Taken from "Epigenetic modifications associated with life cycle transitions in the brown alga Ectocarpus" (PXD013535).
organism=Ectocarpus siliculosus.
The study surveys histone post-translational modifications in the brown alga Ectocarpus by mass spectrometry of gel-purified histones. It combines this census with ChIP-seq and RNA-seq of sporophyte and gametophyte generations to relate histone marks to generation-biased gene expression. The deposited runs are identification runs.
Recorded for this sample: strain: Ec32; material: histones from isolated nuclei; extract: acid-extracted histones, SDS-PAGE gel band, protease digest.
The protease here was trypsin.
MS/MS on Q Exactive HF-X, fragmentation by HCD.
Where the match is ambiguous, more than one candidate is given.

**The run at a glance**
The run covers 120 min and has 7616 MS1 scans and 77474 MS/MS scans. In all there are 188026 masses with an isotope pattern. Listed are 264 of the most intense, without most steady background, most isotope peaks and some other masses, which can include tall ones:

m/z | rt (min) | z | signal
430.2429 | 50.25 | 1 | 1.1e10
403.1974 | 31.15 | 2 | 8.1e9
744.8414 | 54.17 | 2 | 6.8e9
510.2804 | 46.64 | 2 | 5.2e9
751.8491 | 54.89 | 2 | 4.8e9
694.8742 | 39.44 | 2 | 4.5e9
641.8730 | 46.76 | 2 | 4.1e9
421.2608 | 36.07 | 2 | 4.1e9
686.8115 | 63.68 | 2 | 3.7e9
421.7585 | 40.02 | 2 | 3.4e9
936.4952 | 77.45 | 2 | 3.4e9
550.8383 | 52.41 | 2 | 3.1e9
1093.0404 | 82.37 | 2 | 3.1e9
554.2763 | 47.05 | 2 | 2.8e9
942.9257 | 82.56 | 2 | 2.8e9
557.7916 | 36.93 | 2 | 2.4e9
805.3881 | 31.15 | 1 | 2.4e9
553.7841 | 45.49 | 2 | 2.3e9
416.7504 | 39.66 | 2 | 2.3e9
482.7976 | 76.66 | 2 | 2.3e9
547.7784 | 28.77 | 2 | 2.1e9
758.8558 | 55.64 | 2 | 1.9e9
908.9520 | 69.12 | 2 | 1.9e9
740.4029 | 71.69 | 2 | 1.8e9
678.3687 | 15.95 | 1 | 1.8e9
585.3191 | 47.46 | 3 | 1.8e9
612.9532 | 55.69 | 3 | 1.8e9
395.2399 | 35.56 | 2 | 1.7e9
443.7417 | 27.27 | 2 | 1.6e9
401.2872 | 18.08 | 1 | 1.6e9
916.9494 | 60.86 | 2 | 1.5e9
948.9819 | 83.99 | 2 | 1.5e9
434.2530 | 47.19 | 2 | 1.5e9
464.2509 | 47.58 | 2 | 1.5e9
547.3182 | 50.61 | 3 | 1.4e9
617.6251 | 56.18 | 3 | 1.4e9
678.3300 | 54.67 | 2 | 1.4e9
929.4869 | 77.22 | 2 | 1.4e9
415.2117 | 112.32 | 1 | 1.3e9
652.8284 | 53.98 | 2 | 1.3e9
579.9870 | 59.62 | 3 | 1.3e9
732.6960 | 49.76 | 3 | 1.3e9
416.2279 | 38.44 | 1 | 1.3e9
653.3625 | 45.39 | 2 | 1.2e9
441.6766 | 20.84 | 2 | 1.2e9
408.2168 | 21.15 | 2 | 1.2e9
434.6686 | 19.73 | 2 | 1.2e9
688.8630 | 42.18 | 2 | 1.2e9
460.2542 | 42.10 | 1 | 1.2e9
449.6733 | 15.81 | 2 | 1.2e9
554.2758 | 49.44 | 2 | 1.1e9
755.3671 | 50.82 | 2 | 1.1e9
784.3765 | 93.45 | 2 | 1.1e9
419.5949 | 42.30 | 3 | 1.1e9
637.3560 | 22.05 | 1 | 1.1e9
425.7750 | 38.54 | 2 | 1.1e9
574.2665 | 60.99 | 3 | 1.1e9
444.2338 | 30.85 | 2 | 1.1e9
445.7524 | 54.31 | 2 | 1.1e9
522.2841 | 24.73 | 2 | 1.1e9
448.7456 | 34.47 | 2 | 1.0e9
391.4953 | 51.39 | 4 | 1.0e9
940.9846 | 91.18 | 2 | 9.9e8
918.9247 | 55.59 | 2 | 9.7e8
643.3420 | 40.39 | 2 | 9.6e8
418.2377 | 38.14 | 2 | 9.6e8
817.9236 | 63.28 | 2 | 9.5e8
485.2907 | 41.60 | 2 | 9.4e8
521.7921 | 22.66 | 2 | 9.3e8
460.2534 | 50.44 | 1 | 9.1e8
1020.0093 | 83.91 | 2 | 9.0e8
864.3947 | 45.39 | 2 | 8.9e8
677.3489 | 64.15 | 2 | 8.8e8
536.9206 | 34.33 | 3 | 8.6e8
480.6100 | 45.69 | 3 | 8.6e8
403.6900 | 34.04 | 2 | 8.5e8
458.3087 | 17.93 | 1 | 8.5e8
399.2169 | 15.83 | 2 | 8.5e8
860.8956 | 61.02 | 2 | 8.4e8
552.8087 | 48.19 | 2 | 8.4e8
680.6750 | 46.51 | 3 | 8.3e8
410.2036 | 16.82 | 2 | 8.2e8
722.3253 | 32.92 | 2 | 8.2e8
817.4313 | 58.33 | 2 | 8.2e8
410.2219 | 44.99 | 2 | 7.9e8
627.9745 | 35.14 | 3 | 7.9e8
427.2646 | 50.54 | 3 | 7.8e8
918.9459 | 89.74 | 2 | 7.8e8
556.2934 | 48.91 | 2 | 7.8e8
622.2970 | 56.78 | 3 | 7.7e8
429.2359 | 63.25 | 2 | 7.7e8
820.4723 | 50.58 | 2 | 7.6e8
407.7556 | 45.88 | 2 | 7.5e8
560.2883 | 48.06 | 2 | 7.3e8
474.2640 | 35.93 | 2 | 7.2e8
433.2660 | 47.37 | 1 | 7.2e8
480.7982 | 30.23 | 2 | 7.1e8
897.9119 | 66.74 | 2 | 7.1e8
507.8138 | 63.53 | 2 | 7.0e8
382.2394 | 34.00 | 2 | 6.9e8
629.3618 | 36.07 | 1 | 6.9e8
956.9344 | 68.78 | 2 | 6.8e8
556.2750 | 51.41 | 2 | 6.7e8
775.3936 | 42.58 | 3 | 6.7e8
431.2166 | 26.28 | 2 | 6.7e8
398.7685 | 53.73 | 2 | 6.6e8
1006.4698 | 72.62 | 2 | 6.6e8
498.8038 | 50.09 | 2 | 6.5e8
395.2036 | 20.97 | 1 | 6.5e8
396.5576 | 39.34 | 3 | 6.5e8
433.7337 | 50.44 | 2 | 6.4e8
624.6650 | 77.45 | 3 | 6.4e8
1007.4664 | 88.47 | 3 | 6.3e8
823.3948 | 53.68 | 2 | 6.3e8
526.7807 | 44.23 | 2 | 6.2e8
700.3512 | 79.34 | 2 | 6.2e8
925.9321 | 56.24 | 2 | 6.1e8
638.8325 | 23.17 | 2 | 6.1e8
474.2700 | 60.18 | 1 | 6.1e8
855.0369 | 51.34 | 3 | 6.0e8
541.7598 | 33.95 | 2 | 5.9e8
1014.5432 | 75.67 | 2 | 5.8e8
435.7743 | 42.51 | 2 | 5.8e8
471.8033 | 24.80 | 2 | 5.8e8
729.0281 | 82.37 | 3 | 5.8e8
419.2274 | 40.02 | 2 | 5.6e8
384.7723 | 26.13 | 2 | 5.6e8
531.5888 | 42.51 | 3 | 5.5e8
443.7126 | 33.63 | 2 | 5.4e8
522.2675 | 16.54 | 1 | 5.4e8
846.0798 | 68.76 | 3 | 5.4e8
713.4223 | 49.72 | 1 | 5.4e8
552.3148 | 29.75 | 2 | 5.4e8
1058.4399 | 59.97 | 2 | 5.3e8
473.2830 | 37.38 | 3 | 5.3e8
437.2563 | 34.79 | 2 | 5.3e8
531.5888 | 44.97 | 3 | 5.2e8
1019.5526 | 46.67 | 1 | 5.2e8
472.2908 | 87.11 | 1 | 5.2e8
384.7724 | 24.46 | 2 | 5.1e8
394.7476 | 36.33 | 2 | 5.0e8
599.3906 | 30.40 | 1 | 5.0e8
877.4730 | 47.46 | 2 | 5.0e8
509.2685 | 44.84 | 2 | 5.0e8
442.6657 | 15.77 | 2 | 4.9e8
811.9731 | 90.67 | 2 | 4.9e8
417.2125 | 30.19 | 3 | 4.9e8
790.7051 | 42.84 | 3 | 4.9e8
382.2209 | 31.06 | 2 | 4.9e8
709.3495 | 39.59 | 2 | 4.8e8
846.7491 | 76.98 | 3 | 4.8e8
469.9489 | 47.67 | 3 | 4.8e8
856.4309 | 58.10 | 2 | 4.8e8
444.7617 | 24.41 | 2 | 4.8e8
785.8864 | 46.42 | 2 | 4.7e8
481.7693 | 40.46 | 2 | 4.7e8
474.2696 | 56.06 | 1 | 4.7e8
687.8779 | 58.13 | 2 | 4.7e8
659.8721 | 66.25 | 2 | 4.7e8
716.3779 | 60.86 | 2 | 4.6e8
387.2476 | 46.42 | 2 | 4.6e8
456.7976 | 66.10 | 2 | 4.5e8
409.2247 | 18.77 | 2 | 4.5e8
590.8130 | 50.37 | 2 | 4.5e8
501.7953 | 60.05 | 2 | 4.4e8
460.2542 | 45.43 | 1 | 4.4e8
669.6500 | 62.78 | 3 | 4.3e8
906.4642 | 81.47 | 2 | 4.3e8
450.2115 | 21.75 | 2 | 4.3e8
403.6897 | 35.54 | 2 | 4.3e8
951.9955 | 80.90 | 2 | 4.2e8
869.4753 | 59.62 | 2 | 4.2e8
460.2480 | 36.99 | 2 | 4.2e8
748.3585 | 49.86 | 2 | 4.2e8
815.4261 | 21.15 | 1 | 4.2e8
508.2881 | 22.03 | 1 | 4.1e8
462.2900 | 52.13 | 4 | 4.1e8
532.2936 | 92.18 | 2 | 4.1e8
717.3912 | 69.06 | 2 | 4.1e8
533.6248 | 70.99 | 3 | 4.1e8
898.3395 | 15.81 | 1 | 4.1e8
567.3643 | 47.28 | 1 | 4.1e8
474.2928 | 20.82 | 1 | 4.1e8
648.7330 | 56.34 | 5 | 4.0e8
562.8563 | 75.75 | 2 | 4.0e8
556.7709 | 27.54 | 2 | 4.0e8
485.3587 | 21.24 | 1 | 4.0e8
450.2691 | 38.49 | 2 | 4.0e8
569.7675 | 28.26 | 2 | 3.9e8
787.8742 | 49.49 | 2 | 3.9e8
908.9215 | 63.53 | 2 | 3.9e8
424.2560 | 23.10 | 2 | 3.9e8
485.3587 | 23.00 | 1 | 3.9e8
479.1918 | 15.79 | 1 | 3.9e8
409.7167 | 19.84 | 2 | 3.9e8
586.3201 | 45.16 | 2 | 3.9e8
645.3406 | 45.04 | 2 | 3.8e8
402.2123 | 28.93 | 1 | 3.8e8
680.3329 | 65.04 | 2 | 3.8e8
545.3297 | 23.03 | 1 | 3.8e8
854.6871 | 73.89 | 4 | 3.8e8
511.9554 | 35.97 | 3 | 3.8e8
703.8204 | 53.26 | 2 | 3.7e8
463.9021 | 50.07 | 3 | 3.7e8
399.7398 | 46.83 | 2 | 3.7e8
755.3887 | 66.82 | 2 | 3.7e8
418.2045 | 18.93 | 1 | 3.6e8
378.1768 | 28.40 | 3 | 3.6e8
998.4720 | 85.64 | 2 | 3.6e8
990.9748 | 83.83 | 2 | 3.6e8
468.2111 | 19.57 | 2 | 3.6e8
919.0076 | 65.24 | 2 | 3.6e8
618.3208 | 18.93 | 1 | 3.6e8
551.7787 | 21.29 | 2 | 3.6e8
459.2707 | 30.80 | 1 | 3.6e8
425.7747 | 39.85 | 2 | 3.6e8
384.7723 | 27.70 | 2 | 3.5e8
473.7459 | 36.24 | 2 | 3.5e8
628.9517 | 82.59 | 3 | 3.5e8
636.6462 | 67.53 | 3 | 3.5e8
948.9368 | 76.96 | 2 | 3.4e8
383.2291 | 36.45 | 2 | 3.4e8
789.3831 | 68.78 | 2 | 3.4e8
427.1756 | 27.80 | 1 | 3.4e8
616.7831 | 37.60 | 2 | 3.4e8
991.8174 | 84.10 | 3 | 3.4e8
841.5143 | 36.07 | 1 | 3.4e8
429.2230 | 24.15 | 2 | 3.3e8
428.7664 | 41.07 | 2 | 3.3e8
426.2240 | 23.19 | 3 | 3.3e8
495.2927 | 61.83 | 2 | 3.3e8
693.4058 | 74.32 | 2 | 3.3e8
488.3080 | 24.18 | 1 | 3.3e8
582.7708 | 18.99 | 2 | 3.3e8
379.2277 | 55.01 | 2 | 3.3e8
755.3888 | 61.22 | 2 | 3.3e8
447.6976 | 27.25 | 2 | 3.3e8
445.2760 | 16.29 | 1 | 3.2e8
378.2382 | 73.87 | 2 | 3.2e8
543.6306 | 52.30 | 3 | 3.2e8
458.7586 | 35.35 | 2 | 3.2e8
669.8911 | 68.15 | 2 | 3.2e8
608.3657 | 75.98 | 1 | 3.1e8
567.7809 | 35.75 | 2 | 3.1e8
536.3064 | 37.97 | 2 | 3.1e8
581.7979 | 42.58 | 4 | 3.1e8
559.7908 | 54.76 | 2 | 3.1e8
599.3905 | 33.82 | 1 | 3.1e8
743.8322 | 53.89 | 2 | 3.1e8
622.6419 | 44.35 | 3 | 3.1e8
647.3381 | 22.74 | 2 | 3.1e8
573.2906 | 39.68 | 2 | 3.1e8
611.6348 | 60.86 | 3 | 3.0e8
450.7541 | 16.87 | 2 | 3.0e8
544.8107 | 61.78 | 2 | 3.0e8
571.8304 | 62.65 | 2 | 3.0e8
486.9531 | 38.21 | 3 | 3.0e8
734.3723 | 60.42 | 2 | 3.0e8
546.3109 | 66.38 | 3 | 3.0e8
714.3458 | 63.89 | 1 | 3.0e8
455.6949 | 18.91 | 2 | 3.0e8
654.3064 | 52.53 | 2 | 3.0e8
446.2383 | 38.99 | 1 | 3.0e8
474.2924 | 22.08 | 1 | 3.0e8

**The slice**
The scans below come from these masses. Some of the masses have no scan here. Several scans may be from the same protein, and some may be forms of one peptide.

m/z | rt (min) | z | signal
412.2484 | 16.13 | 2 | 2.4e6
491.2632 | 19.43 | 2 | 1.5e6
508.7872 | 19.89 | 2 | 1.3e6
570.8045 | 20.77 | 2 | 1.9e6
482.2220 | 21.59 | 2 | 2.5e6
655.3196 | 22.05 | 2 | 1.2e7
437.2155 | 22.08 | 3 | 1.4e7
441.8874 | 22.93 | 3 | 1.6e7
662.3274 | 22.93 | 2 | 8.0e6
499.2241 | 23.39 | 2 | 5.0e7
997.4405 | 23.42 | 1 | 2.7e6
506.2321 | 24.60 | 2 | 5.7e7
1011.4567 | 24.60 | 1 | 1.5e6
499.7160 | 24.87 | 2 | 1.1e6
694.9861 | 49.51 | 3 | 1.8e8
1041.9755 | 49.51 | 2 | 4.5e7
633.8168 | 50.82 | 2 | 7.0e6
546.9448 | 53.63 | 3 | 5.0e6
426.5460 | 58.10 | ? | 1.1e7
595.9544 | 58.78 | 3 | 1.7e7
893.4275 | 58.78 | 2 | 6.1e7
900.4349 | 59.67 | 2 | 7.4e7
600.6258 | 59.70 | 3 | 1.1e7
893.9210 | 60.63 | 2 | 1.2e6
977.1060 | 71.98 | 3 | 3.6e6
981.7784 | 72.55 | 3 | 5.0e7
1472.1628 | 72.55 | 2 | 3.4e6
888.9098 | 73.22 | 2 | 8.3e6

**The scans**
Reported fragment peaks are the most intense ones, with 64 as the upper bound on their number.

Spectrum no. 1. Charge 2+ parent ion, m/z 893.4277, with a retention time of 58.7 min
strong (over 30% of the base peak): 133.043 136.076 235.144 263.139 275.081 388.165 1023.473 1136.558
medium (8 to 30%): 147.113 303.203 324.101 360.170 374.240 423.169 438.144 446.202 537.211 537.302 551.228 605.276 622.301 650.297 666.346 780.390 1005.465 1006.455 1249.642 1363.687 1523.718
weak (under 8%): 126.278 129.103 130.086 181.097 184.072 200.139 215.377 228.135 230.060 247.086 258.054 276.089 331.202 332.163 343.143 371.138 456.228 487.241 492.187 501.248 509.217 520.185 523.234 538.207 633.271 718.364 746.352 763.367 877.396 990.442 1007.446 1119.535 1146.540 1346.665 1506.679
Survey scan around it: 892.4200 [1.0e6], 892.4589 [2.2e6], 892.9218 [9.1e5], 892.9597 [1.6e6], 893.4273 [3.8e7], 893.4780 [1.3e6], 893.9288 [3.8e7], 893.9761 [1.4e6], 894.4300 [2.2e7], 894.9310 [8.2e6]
Peak annotations: 147.113 (y1) | 303.203 (y3) | 374.240 (y4) | 537.302 (y5) | 666.346 (y6) | 780.390 (y7) | 1023.473 (y9) | 1136.558 (y10) | 1249.642 (y11) | 1363.687 (y12) | 1523.718 (y13) | 263.139 (b2) | 423.169 (b3) | 537.211 (b4) | 650.297 (b5) | 129.103 (y1-18) | 130.086 (y1-17) | 877.396 (y8-17) | 1005.465 (y9-18) | 1119.535 (y10-17) | 1346.665 (y12-17) | 1506.679 (y13-17) | 520.185 (b4-17) | 633.271 (b5-17) | 746.352 (b6-17) | 235.144 (a2) | 509.217 (a4) | 622.301 (a5) | 200.139 (internal NI-28) | 228.135 (internal NI) | 247.086 (internal C(cam)N-28) | 275.081 (internal C(cam)N) | 324.101 (internal YC(cam)) | 388.165 (internal C(cam)NI) | 438.144 (internal YC(cam)N) | 501.248 (internal C(cam)NIL) | 551.228 (internal YC(cam)NI) | 133.043 (imm. C(cam)) | 136.076 (imm. Y)
Putative IDs: {"VYC(cam)NILENNEYAGVK": 0.99}

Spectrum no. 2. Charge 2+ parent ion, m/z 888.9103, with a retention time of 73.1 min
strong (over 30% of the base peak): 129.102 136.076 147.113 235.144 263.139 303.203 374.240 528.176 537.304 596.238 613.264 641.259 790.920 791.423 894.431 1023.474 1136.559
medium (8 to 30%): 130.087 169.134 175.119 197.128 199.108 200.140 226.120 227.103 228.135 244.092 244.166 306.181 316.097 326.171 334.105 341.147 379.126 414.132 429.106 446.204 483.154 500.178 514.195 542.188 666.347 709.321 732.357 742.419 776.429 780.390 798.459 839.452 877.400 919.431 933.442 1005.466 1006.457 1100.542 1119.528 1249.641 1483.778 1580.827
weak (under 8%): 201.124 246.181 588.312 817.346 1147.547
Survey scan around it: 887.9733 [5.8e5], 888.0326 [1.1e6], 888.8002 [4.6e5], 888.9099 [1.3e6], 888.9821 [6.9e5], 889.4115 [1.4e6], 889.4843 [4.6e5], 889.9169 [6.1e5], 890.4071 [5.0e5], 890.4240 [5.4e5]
Relative to scan 1, the neutral mass is about 9.03 Da lighter. The peaks in common include that scan's y3, y4, y5, y6, y7, y9, y10 and y11. Shifted by that mass: that scan's b3 to 414.132, b4 to 528.176, b5 to 641.259.
Peak annotations: 147.113 (y1) | 246.181 (y2) | 303.203 (y3) | 374.240 (y4) | 537.304 (y5) | 666.347 (y6) | 780.390 (y7) | 894.431 (y8) | 1023.474 (y9) | 1136.559 (y10) | 1249.641 (y11) | 263.139 (b2) | 414.132 (b3) | 528.176 (b4) | 641.259 (b5) | 129.102 (y1-18) | 130.087 (y1-17) | 877.400 (y8-17) | 1005.466 (y9-18) | 1006.457 (y9-17) | 1119.528 (y10-17) | 235.144 (a2) | 500.178 (a4) | 613.264 (a5) | 200.140 (internal NI-28) | 228.135 (internal NI) | 244.092 (internal EN) | 379.126 (internal C(triox)NI) | 429.106 (internal YC(triox)N) | 542.188 (internal YC(triox)NI) | 136.076 (imm. Y)
Putative IDs: {"VYC(triox)NILENNEYAGVK": 0.90}

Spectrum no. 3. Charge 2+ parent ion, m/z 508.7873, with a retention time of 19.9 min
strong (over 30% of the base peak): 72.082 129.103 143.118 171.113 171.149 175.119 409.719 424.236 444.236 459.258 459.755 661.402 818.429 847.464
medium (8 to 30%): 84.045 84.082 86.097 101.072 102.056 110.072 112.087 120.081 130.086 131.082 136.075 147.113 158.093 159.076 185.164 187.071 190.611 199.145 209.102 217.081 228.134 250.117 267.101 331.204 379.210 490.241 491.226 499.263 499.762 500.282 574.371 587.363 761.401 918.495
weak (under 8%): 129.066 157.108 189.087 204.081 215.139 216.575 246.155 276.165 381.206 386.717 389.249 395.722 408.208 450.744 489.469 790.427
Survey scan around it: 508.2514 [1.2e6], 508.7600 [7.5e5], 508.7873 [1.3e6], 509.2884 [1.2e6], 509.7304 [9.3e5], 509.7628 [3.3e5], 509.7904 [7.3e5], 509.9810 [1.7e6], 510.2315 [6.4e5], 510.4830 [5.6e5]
Peak annotations: 175.119 (y1) | 331.204 (y3) | 587.363 (y6) | 761.401 (y7) | 381.206 (y7^2) | 818.429 (y8) | 409.719 (y8^2) | 459.258 (y9^2) | 199.145 (b2) | 157.108 (y1-18) | 158.093 (y1-17) | 450.744 (y9-17^2) | 171.149 (a2) | 500.282 (parent-17^2) | 228.134 (internal AGV) | 72.082 (imm. V) | 84.082 (imm. K-17) | 112.087 (imm. R-17)
Putative IDs: {"VVGC(pam)KGAGVR": 0.90}

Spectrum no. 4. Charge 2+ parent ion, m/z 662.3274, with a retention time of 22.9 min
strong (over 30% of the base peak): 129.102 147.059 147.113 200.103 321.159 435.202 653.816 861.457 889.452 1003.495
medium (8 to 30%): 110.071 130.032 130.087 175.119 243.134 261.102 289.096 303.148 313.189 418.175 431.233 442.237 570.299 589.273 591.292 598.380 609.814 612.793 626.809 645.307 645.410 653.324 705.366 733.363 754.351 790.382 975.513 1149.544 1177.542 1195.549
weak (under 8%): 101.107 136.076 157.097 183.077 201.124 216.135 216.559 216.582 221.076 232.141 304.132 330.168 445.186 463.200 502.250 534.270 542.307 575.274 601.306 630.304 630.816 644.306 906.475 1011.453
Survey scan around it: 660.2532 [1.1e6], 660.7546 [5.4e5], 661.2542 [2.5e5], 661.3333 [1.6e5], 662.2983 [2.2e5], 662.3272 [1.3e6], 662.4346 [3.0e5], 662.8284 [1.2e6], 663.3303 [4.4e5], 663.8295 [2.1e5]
Peak annotations: 147.113 (y1) | 321.159 (y2) | 435.202 (y3) | 534.270 (y4) | 591.292 (y5) | 754.351 (y6) | 1011.453 (y8) | 612.793 (y10^2) | 157.097 (b2) | 442.237 (b4) | 570.299 (b5) | 733.363 (b6) | 790.382 (b7) | 889.452 (b8) | 1003.495 (b9) | 502.250 (b9^2) | 1177.542 (b10) | 589.273 (b10^2) | 130.087 (y1-17) | 303.148 (y2-18) | 304.132 (y2-17) | 418.175 (y3-17) | 1149.544 (y9-18) | 575.274 (y9-18^2) | 129.102 (a2) | 542.307 (a5) | 705.366 (a6) | 861.457 (a8) | 653.324 (parent-18^2) | 653.816 (parent-17^2) | 261.102 (internal NC(pam)-28) | 289.096 (internal NC(pam)) | 445.186 (internal GVNC(pam)) | 101.107 (imm. K) | 136.076 (imm. Y)
Putative IDs: {"VGREQYGVNC(pam)K": 0.90}

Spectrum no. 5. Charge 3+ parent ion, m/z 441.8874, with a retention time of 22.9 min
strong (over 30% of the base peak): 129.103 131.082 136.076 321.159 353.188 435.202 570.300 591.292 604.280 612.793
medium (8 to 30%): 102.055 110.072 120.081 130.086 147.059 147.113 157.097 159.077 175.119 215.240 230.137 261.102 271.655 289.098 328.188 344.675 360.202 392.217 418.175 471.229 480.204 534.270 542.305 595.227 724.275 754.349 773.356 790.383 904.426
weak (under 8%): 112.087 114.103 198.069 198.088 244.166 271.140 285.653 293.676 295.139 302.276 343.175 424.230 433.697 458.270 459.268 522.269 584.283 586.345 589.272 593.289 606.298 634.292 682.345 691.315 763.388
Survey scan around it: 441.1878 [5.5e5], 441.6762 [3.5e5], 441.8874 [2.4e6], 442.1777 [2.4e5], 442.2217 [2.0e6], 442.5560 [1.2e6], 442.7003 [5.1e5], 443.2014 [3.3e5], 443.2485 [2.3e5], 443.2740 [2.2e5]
Same neutral mass as scan 4, at another charge and at about the same time. The peaks in common include that scan's b10^2, y1, y2, y3, y4, y5, y6 and y10^2.
Peak annotations: 147.113 (y1) | 321.159 (y2) | 435.202 (y3) | 534.270 (y4) | 591.292 (y5) | 754.349 (y6) | 584.283 (y9^2) | 612.793 (y10^2) | 157.097 (b2) | 570.300 (b5) | 285.653 (b5^2) | 790.383 (b7) | 589.272 (b10^2) | 130.086 (y1-17) | 418.175 (y3-17) | 604.280 (y10-17^2) | 424.230 (b4-18) | 773.356 (b7-17) | 129.103 (a2) | 542.305 (a5) | 261.102 (internal NC(pam)-28) | 271.140 (internal GVN) | 289.098 (internal NC(pam)) | 343.175 (internal GRE) | 471.229 (internal GREQ) | 102.055 (imm. E) | 112.087 (imm. R-17) | 136.076 (imm. Y)
Putative IDs: {"VGREQYGVNC(pam)K": 0.90}

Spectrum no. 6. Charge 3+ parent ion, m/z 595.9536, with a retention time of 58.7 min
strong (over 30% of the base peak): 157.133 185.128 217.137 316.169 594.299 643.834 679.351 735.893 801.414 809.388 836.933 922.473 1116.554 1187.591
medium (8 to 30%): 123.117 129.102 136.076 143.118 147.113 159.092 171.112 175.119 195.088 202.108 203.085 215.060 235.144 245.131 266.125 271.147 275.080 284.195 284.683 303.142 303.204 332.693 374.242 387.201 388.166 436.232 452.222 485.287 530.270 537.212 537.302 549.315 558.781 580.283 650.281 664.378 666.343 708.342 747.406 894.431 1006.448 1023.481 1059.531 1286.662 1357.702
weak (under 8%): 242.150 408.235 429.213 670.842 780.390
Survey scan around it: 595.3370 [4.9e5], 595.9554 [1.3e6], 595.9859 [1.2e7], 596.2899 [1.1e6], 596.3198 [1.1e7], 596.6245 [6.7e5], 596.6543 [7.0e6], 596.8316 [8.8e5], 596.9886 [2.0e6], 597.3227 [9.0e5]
Same neutral mass as scan 1, at another charge and at about the same time. Recurring here: scan 1's b4, y1, y3, y4, y5, y6, y7 and y9.
Peak annotations: 147.113 (y1) | 303.204 (y3) | 374.242 (y4) | 537.302 (y5) | 666.343 (y6) | 780.390 (y7) | 894.431 (y8) | 1023.481 (y9) | 537.212 (b4) | 1006.448 (b8) | 129.102 (y1-18) | 245.131 (b2-18) | 235.144 (a2) | 136.076 (imm. Y)
Putative IDs: {"VYC(cam)NILENNEYAGVK": 0.90}
Looks chimeric with: IAMLAVAGHLTQQNYR [z=3] - 175.119 (y1) | 185.128 (b2) | 316.169 (b3) | 452.222 (y3) | 580.283 (y4) | 708.342 (y5) | 809.388 (y6) | 922.473 (y7) | 1059.531 (y8) | 1116.554 (y9) | 1187.591 (y10) | 1286.662 (y11) | 1357.702 (y12)

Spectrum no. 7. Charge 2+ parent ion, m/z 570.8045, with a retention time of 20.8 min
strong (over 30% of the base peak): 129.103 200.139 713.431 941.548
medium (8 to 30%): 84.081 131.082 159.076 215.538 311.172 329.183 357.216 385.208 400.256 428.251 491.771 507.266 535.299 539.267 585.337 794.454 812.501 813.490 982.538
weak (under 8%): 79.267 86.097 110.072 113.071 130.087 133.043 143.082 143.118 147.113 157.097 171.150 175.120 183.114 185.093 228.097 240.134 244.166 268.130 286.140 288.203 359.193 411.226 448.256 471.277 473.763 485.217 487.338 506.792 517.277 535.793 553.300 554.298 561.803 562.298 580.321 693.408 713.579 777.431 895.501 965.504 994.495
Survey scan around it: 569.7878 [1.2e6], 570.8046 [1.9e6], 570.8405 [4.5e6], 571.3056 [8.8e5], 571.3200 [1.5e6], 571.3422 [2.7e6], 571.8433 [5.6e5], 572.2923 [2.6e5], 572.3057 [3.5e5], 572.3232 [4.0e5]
Peak annotations: 147.113 (y1) | 580.321 (y4) | 693.408 (y5) | 794.454 (y6) | 895.501 (y7) | 448.256 (y7^2) | 982.538 (y8) | 491.771 (y8^2) | 159.076 (b2) | 994.495 (b9) | 129.103 (y1-18) | 130.087 (y1-17) | 777.431 (y6-17) | 965.504 (y8-17) | 228.097 (b3-18) | 131.082 (a2) | 561.803 (parent-18^2) | 84.081 (imm. K-17) | 86.097 (imm. L/I)
Putative IDs: {"ASSTTIRYNK": 0.99}
Looks chimeric with: AKEVPEAIRK [z=2] - 200.139 (b2) | 329.183 (b3) | 428.251 (b4) | 487.338 (y4) | 713.431 (y6) | 812.501 (y7) | 941.548 (y8)

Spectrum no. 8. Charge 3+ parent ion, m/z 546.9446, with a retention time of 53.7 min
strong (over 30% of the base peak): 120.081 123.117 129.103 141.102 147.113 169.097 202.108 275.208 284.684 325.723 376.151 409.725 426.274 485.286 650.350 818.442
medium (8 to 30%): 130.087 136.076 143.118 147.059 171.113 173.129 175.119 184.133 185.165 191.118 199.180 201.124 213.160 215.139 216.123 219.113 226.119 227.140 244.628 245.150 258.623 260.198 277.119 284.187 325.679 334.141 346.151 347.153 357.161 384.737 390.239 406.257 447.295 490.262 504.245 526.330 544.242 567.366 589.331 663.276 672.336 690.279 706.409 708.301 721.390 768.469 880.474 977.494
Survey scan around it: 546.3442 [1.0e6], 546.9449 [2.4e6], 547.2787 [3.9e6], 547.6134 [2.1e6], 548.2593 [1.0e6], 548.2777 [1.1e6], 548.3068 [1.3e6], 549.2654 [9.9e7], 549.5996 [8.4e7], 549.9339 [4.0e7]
Peak annotations: none made
Putative IDs: no confident match

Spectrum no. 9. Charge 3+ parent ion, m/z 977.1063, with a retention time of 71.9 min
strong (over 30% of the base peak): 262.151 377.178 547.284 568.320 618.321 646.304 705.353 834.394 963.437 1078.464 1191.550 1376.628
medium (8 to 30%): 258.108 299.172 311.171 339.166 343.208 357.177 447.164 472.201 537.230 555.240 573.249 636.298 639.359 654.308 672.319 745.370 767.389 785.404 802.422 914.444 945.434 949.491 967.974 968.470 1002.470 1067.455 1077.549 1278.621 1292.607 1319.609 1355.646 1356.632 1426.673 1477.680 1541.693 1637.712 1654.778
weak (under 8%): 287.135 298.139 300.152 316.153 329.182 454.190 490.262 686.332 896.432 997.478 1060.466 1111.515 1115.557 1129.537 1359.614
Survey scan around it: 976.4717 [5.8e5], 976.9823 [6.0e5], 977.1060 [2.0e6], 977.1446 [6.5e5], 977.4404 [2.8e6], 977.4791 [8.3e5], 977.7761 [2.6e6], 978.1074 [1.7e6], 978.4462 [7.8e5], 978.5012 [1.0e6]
Peak annotations: 262.151 (y2) | 377.178 (y3) | 490.262 (y4) | 547.284 (y5) | 618.321 (y6) | 705.353 (y7) | 834.394 (y8) | 963.437 (y9) | 1078.464 (y10) | 1191.550 (y11) | 1319.609 (y12) | 1376.628 (y13) | 1477.680 (y14) | 1637.712 (y15) | 258.108 (b3) | 357.177 (b4) | 472.201 (b5) | 573.249 (b6) | 672.319 (b7) | 785.404 (b8) | 914.444 (b9) | 1129.537 (b11) | 1292.607 (b12) | 945.434 (y9-18) | 1359.614 (y13-17) | 339.166 (b4-18) | 454.190 (b5-18) | 555.240 (b6-18) | 654.308 (b7-18) | 767.389 (b8-18) | 896.432 (b9-18) | 997.478 (b10-18) | 329.182 (a4) | 287.135 (internal TGQ) | 298.139 (internal VDT-18) | 299.172 (internal GQL) | 316.153 (internal VDT) | 447.164 (internal C(cam)TGQ)
Putative IDs: {"EGAVDTVIETNYC(cam)TGQLDEESAGIDSR": 0.99}

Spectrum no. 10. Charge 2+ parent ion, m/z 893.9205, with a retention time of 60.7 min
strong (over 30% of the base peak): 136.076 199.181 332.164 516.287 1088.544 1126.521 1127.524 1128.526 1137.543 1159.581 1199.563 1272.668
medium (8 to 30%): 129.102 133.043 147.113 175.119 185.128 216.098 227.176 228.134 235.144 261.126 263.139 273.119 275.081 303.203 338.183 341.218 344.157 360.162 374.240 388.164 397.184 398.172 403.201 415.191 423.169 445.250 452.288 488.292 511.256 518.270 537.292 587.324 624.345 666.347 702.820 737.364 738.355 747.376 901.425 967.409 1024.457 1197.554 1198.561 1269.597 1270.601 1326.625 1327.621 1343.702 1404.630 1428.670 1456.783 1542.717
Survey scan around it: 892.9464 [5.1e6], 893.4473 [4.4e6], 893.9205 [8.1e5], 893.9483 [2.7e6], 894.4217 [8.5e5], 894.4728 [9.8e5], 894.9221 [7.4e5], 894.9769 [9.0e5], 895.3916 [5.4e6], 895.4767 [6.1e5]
Relative to scan 1, the neutral mass is about 0.99 Da heavier. Shared peaks include that scan's b2, b3, y1, y3, y4 and y6. Moved by the same mass: scan 1's y9 to 1024.457, y10 to 1137.543.
Peak annotations: 147.113 (y1) | 303.203 (y3) | 374.240 (y4) | 666.347 (y6) | 1024.457 (y9) | 1137.543 (y10) | 263.139 (b2) | 423.169 (b3) | 129.102 (y1-18) | 235.144 (a2) | 133.043 (imm. C(cam)) | 136.076 (imm. Y)
Putative IDs: {"VYC(cam)NILENN(deam)EYAGVK": 0.60, "VYC(cam)NILEN(deam)NEYAGVK": 0.30}

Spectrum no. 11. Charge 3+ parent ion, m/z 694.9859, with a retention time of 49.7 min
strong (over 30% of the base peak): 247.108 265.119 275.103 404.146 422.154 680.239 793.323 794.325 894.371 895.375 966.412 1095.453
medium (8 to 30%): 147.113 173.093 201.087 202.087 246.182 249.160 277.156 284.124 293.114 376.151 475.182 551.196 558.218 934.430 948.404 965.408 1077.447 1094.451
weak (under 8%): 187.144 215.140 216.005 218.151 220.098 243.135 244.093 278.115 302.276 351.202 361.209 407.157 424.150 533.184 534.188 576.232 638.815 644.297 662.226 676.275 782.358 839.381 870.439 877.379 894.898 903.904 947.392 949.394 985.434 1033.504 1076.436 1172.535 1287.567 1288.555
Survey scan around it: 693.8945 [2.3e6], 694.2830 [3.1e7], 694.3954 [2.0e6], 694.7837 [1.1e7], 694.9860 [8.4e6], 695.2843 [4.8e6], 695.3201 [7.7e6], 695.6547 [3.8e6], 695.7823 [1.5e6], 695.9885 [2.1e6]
Peak annotations: 147.113 (y1) | 246.182 (y2) | 361.209 (y3) | 934.430 (y8) | 1172.535 (y10) | 1287.567 (y11) | 644.297 (y11^2) | 782.358 (y13^2) | 839.381 (y14^2) | 903.904 (y15^2) | 985.434 (y16^2) | 277.156 (b2) | 894.898 (y15-18^2) | 249.160 (a2) | 407.157 (internal YEN)
Putative IDs: {"IYENYIDTHGNEC(pam)VDVK": 0.70}

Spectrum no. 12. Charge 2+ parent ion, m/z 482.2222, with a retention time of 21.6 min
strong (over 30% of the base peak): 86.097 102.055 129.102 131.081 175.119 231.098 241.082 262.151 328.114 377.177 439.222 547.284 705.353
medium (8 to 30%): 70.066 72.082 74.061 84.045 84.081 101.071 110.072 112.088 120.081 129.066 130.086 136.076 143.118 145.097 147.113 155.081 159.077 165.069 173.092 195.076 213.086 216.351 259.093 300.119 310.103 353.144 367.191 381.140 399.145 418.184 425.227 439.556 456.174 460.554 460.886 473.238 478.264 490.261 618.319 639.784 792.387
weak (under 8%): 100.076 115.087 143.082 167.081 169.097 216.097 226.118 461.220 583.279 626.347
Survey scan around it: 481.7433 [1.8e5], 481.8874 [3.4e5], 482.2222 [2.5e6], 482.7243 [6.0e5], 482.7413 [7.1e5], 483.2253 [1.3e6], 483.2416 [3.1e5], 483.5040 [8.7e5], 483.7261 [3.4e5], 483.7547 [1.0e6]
Relative to scan 9, this peptide measures about 1965.87 Da lighter. Shared peaks include that scan's y2, y3, y4, y5, y6 and y7.
Peak annotations: 175.119 (y1) | 262.151 (y2) | 377.177 (y3) | 490.261 (y4) | 547.284 (y5) | 618.319 (y6) | 705.353 (y7) | 259.093 (b2) | 473.238 (y4-17) | 241.082 (b2-18) | 328.114 (b3-18) | 456.174 (b5-18) | 102.055 (a1) | 231.098 (a2) | 101.071 (internal AG-28) | 129.066 (internal AG) | 131.081 (internal SA-28) | 159.077 (internal SA) | 216.097 (internal SAG) | 84.045 (imm. E-18) | 86.097 (imm. L/I) | 112.088 (imm. R-17)
Putative IDs: {"EESAGIDSR": 0.99}

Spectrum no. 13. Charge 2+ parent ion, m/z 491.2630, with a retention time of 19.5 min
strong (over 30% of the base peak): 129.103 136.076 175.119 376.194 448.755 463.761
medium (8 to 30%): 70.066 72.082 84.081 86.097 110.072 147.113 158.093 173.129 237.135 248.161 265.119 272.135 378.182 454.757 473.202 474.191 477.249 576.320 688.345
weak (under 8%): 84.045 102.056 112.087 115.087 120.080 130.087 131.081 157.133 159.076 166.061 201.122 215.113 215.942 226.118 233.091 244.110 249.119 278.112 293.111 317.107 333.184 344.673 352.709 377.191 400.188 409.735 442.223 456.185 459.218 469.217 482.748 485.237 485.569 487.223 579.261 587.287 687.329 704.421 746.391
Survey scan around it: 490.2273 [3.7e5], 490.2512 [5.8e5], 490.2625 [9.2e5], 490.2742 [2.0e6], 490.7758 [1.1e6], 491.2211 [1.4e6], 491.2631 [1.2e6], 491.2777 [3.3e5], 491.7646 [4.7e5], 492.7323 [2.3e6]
Peak annotations: 147.113 (y1) | 378.182 (y3) | 477.249 (y4) | 576.320 (y5) | 704.421 (y6) | 352.709 (y6^2) | 409.735 (y7^2) | 278.112 (b2) | 129.103 (y1-18) | 130.087 (y1-17) | 482.748 (parent-17^2) | 72.082 (imm. V) | 84.081 (imm. K-17) | 136.076 (imm. Y)
Putative IDs: {"YNKVVGC(pam)K": 0.75}

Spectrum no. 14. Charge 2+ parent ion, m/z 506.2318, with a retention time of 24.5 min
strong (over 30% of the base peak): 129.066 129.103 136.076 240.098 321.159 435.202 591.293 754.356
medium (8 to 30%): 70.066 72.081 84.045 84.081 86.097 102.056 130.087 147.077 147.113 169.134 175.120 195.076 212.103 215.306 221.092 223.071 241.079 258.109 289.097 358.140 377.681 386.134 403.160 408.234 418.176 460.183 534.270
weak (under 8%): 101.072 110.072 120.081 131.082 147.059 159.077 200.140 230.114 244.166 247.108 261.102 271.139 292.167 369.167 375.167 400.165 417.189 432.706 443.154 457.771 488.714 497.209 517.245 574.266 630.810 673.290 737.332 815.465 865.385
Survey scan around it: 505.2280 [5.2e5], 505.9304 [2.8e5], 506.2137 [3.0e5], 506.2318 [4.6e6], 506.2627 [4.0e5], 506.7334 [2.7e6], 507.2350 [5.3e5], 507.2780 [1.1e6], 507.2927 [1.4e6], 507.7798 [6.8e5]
Relative to scan 4, the neutral mass is about 312.19 Da lighter. The peaks in common include scan 4's y1, y2, y3, y4, y5 and y6. Shifted by that mass: that scan's b5 to 258.109 (b2 here).
Peak annotations: 147.113 (y1) | 321.159 (y2) | 435.202 (y3) | 534.270 (y4) | 591.293 (y5) | 754.356 (y6) | 377.681 (y6^2) | 258.109 (b2) | 129.103 (y1-18) | 130.087 (y1-17) | 417.189 (y3-18) | 418.176 (y3-17) | 517.245 (y4-17) | 574.266 (y5-17) | 737.332 (y6-17) | 369.167 (y6-17^2) | 865.385 (y7-17) | 240.098 (b2-18) | 241.079 (b2-17) | 403.160 (b3-18) | 460.183 (b4-18) | 673.290 (b6-18) | 102.056 (a1) | 230.114 (a2) | 221.092 (internal YG) | 261.102 (internal NC(pam)-28) | 271.139 (internal GVN) | 289.097 (internal NC(pam)) | 72.081 (imm. V) | 84.045 (imm. E-18) | 84.081 (imm. K-17) | 101.072 (imm. Q) | 136.076 (imm. Y)
Putative IDs: {"EQYGVNC(pam)K": 0.90}

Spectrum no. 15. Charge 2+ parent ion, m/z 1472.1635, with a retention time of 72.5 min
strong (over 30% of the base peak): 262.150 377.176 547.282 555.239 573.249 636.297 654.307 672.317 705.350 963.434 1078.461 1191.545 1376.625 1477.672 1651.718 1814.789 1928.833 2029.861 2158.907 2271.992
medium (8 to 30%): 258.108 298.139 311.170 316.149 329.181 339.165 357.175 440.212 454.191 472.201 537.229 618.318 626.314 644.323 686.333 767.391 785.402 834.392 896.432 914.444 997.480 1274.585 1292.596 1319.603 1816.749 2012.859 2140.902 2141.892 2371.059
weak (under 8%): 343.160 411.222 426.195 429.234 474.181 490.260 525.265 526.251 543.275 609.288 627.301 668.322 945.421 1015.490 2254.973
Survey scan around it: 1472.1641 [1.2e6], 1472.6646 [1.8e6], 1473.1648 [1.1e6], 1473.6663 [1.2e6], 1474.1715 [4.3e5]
Compared with scan 9, this peptide measures about 14.02 Da heavier. Recurring here: that scan's y7, y8, y9, y10, y11, y12, y13 and y14. Shifted by that mass: scan 9's y15 to 1651.718.
Peak annotations: 262.150 (y2) | 377.176 (y3) | 490.260 (y4) | 547.282 (y5) | 618.318 (y6) | 705.350 (y7) | 834.392 (y8) | 963.434 (y9) | 1078.461 (y10) | 1191.545 (y11) | 1319.603 (y12) | 1376.625 (y13) | 1477.672 (y14) | 1651.718 (y15) | 1814.789 (y16) | 1928.833 (y17) | 2029.861 (y18) | 2158.907 (y19) | 2271.992 (y20) | 2371.059 (y21) | 258.108 (b3) | 357.175 (b4) | 472.201 (b5) | 573.249 (b6) | 672.317 (b7) | 785.402 (b8) | 914.444 (b9) | 1015.490 (b10) | 1292.596 (b12) | 945.421 (y9-18) | 2012.859 (y18-17) | 2140.902 (y19-18) | 2141.892 (y19-17) | 2254.973 (y20-17) | 339.165 (b4-18) | 454.191 (b5-18) | 555.239 (b6-18) | 654.307 (b7-18) | 767.391 (b8-18) | 896.432 (b9-18) | 997.480 (b10-18) | 1274.585 (b12-18) | 329.181 (a4) | 644.323 (a7) | 298.139 (internal VDT-18) | 316.149 (internal VDT) | 343.160 (internal GAVD) | 429.234 (internal DTVI)
Putative IDs: {"EGAVDTVIETNYC(pam)TGQLDEESAGIDSR": 0.90}

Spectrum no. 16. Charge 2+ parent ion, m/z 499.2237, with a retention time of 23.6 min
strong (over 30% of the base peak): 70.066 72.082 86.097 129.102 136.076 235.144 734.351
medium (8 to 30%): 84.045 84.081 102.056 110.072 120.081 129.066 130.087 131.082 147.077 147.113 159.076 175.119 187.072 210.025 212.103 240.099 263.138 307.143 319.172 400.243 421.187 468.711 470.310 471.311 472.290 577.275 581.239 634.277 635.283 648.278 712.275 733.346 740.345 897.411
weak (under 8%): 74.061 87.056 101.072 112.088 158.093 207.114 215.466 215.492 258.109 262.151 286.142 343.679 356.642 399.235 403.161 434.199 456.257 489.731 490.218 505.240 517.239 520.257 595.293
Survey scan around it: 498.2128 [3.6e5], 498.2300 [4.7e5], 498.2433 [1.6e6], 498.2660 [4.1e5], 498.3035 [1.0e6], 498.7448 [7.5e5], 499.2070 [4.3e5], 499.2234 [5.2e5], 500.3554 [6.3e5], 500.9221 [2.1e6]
Relative to scan 14, the neutral mass is about 14.02 Da lighter. The peaks in common include scan 14's b2 and y1. Shifted by that mass: that scan's y2 to 307.143, y3 to 421.187, y4 to 520.257, y5 to 577.275, y6 to 740.345.
Peak annotations: 147.113 (y1) | 307.143 (y2) | 421.187 (y3) | 520.257 (y4) | 577.275 (y5) | 740.345 (y6) | 258.109 (b2) | 129.102 (y1-18) | 130.087 (y1-17) | 240.099 (b2-18) | 403.161 (b3-18) | 102.056 (a1) | 490.218 (parent-18^2) | 72.082 (imm. V) | 84.045 (imm. E-18) | 84.081 (imm. K-17) | 87.056 (imm. N) | 101.072 (imm. Q) | 136.076 (imm. Y)
Putative IDs: {"EQYGVNC(cam)K": 0.99}
Looks chimeric with: ADVM(ox)MDGSR [z=2] - 175.119 (y1) | 187.072 (b2) | 262.151 (y2) | 286.142 (b3) | 319.172 (y3) | 434.199 (y4) | 712.275 (y6)

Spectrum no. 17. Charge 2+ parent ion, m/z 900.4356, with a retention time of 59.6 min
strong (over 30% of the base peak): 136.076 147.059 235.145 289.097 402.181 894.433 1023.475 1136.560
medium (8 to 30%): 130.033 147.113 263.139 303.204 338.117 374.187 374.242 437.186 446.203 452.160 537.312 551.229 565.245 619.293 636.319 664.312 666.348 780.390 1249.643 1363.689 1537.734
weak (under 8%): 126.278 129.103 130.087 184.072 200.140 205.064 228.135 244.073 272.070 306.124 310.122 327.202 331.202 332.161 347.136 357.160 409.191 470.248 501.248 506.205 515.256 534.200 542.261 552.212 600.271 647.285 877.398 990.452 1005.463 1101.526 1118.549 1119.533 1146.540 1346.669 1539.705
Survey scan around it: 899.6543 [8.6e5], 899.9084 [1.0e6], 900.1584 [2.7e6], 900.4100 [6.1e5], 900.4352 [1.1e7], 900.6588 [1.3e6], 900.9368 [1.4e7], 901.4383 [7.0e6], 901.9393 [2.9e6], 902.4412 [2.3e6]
Against scan 1, the neutral mass is about 14.02 Da heavier. Shared peaks include that scan's y3, y4, y6, y7, y9, y10, y11 and y12. Shifted by that mass: scan 1's b3 to 437.186, b4 to 551.229, b5 to 664.312, y13 to 1537.734.
Peak annotations: 147.113 (y1) | 303.204 (y3) | 374.242 (y4) | 666.348 (y6) | 780.390 (y7) | 894.433 (y8) | 1023.475 (y9) | 1136.560 (y10) | 1249.643 (y11) | 1363.689 (y12) | 1537.734 (y13) | 263.139 (b2) | 437.186 (b3) | 551.229 (b4) | 664.312 (b5) | 129.103 (y1-18) | 130.087 (y1-17) | 877.398 (y8-17) | 1005.463 (y9-18) | 1118.549 (y10-18) | 1119.533 (y10-17) | 1346.669 (y12-17) | 534.200 (b4-17) | 647.285 (b5-17) | 235.145 (a2) | 409.191 (a3) | 636.319 (a5) | 200.140 (internal NI-28) | 228.135 (internal NI) | 289.097 (internal C(pam)N) | 310.122 (internal YC(pam)-28) | 338.117 (internal YC(pam)) | 402.181 (internal C(pam)NI) | 452.160 (internal YC(pam)N) | 565.245 (internal YC(pam)NI) | 136.076 (imm. Y)
Putative IDs: {"VYC(pam)NILENNEYAGVK": 0.90}

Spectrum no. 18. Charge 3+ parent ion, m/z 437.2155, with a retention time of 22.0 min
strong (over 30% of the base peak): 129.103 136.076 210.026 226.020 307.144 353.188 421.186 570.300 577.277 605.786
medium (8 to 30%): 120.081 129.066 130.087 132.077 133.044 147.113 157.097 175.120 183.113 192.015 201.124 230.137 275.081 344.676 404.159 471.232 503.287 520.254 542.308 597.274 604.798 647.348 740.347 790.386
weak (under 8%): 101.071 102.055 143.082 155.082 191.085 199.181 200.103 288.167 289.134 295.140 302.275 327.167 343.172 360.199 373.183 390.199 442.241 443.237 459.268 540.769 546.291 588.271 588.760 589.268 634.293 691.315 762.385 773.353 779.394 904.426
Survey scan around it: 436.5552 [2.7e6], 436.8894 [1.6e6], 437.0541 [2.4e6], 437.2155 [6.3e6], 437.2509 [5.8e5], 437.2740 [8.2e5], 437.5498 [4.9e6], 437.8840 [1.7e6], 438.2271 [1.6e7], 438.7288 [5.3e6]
Compared with scan 4, this peptide measures about 14.02 Da lighter. Recurring here: scan 4's b2, b4, b5, b7 and y1. Shifted by that mass: scan 4's y2 to 307.144, y3 to 421.186, y4 to 520.254, y5 to 577.277, y6 to 740.347.
Peak annotations: 147.113 (y1) | 307.144 (y2) | 421.186 (y3) | 520.254 (y4) | 577.277 (y5) | 740.347 (y6) | 605.786 (y10^2) | 157.097 (b2) | 442.241 (b4) | 570.300 (b5) | 790.386 (b7) | 130.087 (y1-17) | 289.134 (y2-18) | 404.159 (y3-17) | 597.274 (y10-17^2) | 773.353 (b7-17) | 129.103 (a2) | 542.308 (a5) | 762.385 (a7) | 275.081 (internal NC(cam)) | 343.172 (internal GRE) | 471.232 (internal GREQ) | 101.071 (imm. Q) | 102.055 (imm. E) | 133.044 (imm. C(cam)) | 136.076 (imm. Y)
Putative IDs: {"VGREQYGVNC(cam)K": 0.99}

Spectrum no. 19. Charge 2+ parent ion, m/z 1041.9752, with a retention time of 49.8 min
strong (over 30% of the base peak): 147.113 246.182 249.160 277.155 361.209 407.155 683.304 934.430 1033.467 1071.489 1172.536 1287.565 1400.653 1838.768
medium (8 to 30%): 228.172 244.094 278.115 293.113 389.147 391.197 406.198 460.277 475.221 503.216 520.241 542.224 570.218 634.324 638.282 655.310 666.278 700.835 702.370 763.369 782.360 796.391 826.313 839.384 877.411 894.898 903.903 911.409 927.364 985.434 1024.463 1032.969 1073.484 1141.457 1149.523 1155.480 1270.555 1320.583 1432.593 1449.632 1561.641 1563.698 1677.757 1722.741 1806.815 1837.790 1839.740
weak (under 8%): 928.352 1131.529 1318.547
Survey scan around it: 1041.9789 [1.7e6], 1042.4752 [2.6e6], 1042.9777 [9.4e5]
Peak annotations: 147.113 (y1) | 246.182 (y2) | 361.209 (y3) | 460.277 (y4) | 634.324 (y5) | 763.369 (y6) | 877.411 (y7) | 934.430 (y8) | 1071.489 (y9) | 1172.536 (y10) | 1287.565 (y11) | 1400.653 (y12) | 700.835 (y12^2) | 782.360 (y13^2) | 1677.757 (y14) | 839.384 (y14^2) | 1806.815 (y15) | 903.903 (y15^2) | 985.434 (y16^2) | 277.155 (b2) | 406.198 (b3) | 520.241 (b4) | 683.304 (b5) | 796.391 (b6) | 911.409 (b7) | 1149.523 (b9) | 1320.583 (b11) | 1449.632 (b12) | 1722.741 (b14) | 228.172 (y2-18) | 894.898 (y15-18^2) | 503.216 (b4-17) | 666.278 (b5-17) | 1432.593 (b12-17) | 249.160 (a2) | 655.310 (a5) | 1032.969 (parent-18^2) | 1033.467 (parent-17^2) | 244.094 (internal EN) | 278.115 (internal NY) | 293.113 (internal YE) | 389.147 (internal C(pam)VD) | 391.197 (internal NYI) | 407.155 (internal YEN) | 570.218 (internal YENY)
Putative IDs: {"IYENYIDTHGNEC(pam)VDVK": 0.90}

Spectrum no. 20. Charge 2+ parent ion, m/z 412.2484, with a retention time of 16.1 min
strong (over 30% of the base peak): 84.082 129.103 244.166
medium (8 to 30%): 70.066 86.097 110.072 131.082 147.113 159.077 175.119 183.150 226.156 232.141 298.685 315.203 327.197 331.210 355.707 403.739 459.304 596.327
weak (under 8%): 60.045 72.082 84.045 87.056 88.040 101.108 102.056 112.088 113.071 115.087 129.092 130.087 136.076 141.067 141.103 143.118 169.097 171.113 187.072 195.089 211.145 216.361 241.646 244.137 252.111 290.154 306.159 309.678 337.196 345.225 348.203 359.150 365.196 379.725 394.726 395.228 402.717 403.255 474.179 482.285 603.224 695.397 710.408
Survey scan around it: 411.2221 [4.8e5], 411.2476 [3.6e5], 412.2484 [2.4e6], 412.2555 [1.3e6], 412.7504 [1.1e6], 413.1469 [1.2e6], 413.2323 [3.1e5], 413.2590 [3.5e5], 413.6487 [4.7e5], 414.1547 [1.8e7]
Peak annotations: 175.119 (y1) | 232.141 (y2) | 331.210 (y3) | 459.304 (y4) | 298.685 (y5^2) | 327.197 (y6^2) | 710.408 (y7) | 355.707 (y7^2) | 171.113 (b2) | 365.196 (b4) | 143.118 (a2) | 337.196 (a4) | 403.739 (parent-17^2) | 252.111 (internal GGH) | 72.082 (imm. V) | 84.082 (imm. K-17) | 86.097 (imm. L/I) | 101.108 (imm. K) | 110.072 (imm. H) | 112.088 (imm. R-17)
Putative IDs: {"LGGHKVGR": 0.99}

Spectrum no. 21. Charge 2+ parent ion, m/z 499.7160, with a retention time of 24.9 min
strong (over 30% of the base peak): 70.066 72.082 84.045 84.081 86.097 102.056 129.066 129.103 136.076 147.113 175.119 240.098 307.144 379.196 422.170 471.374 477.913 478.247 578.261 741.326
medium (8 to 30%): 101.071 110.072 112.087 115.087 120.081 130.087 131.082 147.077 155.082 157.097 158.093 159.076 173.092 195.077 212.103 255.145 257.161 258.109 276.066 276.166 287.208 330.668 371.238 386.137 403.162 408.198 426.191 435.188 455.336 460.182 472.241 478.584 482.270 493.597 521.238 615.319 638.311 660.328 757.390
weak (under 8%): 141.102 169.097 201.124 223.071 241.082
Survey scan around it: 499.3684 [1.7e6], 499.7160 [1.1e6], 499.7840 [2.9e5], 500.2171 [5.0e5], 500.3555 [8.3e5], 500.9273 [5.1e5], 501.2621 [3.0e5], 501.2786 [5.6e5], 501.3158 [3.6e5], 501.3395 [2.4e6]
Against scan 16, this peptide measures about 0.98 Da heavier. Recurring here: that scan's b2, y1 and y2. Moved by the same mass: scan 16's y3 to 422.170, y4 to 521.238, y5 to 578.261, y6 to 741.326.
Peak annotations: 147.113 (y1) | 307.144 (y2) | 422.170 (y3) | 521.238 (y4) | 578.261 (y5) | 741.326 (y6) | 258.109 (b2) | 129.103 (y1-18) | 130.087 (y1-17) | 240.098 (b2-18) | 241.082 (b2-17) | 403.162 (b3-18) | 460.182 (b4-18) | 102.056 (a1) | 435.188 (internal YGVN(deam)) | 72.082 (imm. V) | 84.045 (imm. E-18) | 84.081 (imm. K-17) | 101.071 (imm. Q) | 136.076 (imm. Y)
Putative IDs: {"EQYGVN(deam)C(cam)K": 0.99}

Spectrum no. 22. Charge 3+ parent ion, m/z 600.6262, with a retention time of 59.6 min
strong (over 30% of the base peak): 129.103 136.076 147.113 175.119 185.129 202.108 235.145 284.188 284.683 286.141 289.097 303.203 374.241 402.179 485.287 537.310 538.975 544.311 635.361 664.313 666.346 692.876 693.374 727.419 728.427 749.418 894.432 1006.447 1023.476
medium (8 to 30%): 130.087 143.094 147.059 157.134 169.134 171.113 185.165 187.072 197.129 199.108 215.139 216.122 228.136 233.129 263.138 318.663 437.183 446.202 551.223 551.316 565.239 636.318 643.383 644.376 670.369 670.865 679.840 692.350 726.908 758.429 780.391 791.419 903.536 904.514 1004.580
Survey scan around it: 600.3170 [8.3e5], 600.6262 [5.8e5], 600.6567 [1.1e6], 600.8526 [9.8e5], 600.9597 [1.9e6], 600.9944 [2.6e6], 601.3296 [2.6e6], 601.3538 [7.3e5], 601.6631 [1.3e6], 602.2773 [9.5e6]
The same neutral mass as scan 17, in a different charge state and at about the same time. The peaks in common include that scan's b5, y1, y3, y4, y6, y7, y8 and y9.
Peak annotations: 147.113 (y1) | 303.203 (y3) | 374.241 (y4) | 537.310 (y5) | 666.346 (y6) | 780.391 (y7) | 894.432 (y8) | 1023.476 (y9) | 263.138 (b2) | 437.183 (b3) | 551.223 (b4) | 664.313 (b5) | 129.103 (y1-18) | 130.087 (y1-17) | 1006.447 (y9-17) | 235.145 (a2) | 636.318 (a5) | 228.136 (internal AGV) | 402.179 (internal C(pam)NI) | 136.076 (imm. Y)
Putative IDs: {"VYC(pam)NILENNEYAGVK": 0.90}

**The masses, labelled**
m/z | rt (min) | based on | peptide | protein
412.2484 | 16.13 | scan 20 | LGGHKVGR | NosD copper-binding protein (D7G073)
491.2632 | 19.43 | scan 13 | YNKVVGC(pam)K (uncertain) | NosD copper-binding protein (D7G073), if the peptide is right
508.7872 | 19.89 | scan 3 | VVGC(pam)KGAGVR | NosD copper-binding protein (D7G073)
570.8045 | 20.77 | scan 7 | ASSTTIRYNK | NosD copper-binding protein (D7G073)
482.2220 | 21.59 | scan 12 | EESAGIDSR | NosD copper-binding protein (D7G073)
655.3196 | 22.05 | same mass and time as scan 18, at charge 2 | VGREQYGVNC(cam)K | NosD copper-binding protein (D7G073)
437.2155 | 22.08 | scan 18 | VGREQYGVNC(cam)K | NosD copper-binding protein (D7G073)
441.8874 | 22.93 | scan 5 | VGREQYGVNC(pam)K | NosD copper-binding protein (D7G073)
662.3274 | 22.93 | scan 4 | VGREQYGVNC(pam)K | NosD copper-binding protein (D7G073)
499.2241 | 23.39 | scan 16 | EQYGVNC(cam)K | NosD copper-binding protein (D7G073)
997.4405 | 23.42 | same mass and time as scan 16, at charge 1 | EQYGVNC(cam)K | NosD copper-binding protein (D7G073)
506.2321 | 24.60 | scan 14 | EQYGVNC(pam)K | NosD copper-binding protein (D7G073)
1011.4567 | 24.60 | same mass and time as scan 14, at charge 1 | EQYGVNC(pam)K | NosD copper-binding protein (D7G073)
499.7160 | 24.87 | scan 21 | EQYGVN(deam)C(cam)K | NosD copper-binding protein (D7G073)
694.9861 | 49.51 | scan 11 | IYENYIDTHGNEC(pam)VDVK (uncertain) | NosD copper-binding protein (D7G073), if the peptide is right
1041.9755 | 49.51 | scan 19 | IYENYIDTHGNEC(pam)VDVK | NosD copper-binding protein (D7G073)
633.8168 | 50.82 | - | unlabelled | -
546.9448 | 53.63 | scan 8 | unlabelled | -
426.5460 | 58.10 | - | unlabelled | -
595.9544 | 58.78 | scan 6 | VYC(cam)NILENNEYAGVK | NosD copper-binding protein (D7G073)
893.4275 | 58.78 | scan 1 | VYC(cam)NILENNEYAGVK | NosD copper-binding protein (D7G073)
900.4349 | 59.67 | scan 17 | VYC(pam)NILENNEYAGVK | NosD copper-binding protein (D7G073)
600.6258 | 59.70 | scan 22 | VYC(pam)NILENNEYAGVK | NosD copper-binding protein (D7G073)
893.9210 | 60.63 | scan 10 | VYC(cam)NILENN(deam)EYAGVK (site uncertain) | NosD copper-binding protein (D7G073)
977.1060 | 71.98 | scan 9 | EGAVDTVIETNYC(cam)TGQLDEESAGIDSR | NosD copper-binding protein (D7G073)
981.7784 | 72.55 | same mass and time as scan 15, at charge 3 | EGAVDTVIETNYC(pam)TGQLDEESAGIDSR | NosD copper-binding protein (D7G073)
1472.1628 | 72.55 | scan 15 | EGAVDTVIETNYC(pam)TGQLDEESAGIDSR | NosD copper-binding protein (D7G073)
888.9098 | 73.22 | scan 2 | VYC(triox)NILENNEYAGVK | NosD copper-binding protein (D7G073)

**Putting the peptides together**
- Scans 1, 2, 3, 4, 5, 6, 7, 9, 10, 12, 14, 15, 16, 17, 18, 19, 20, 21 and 22: 9 peptides of NosD copper-binding protein (Esi_0395_0016, D7G073). These scans cover residues 258-352 of its 460 residues. Scans 11 and 13 may belong here too.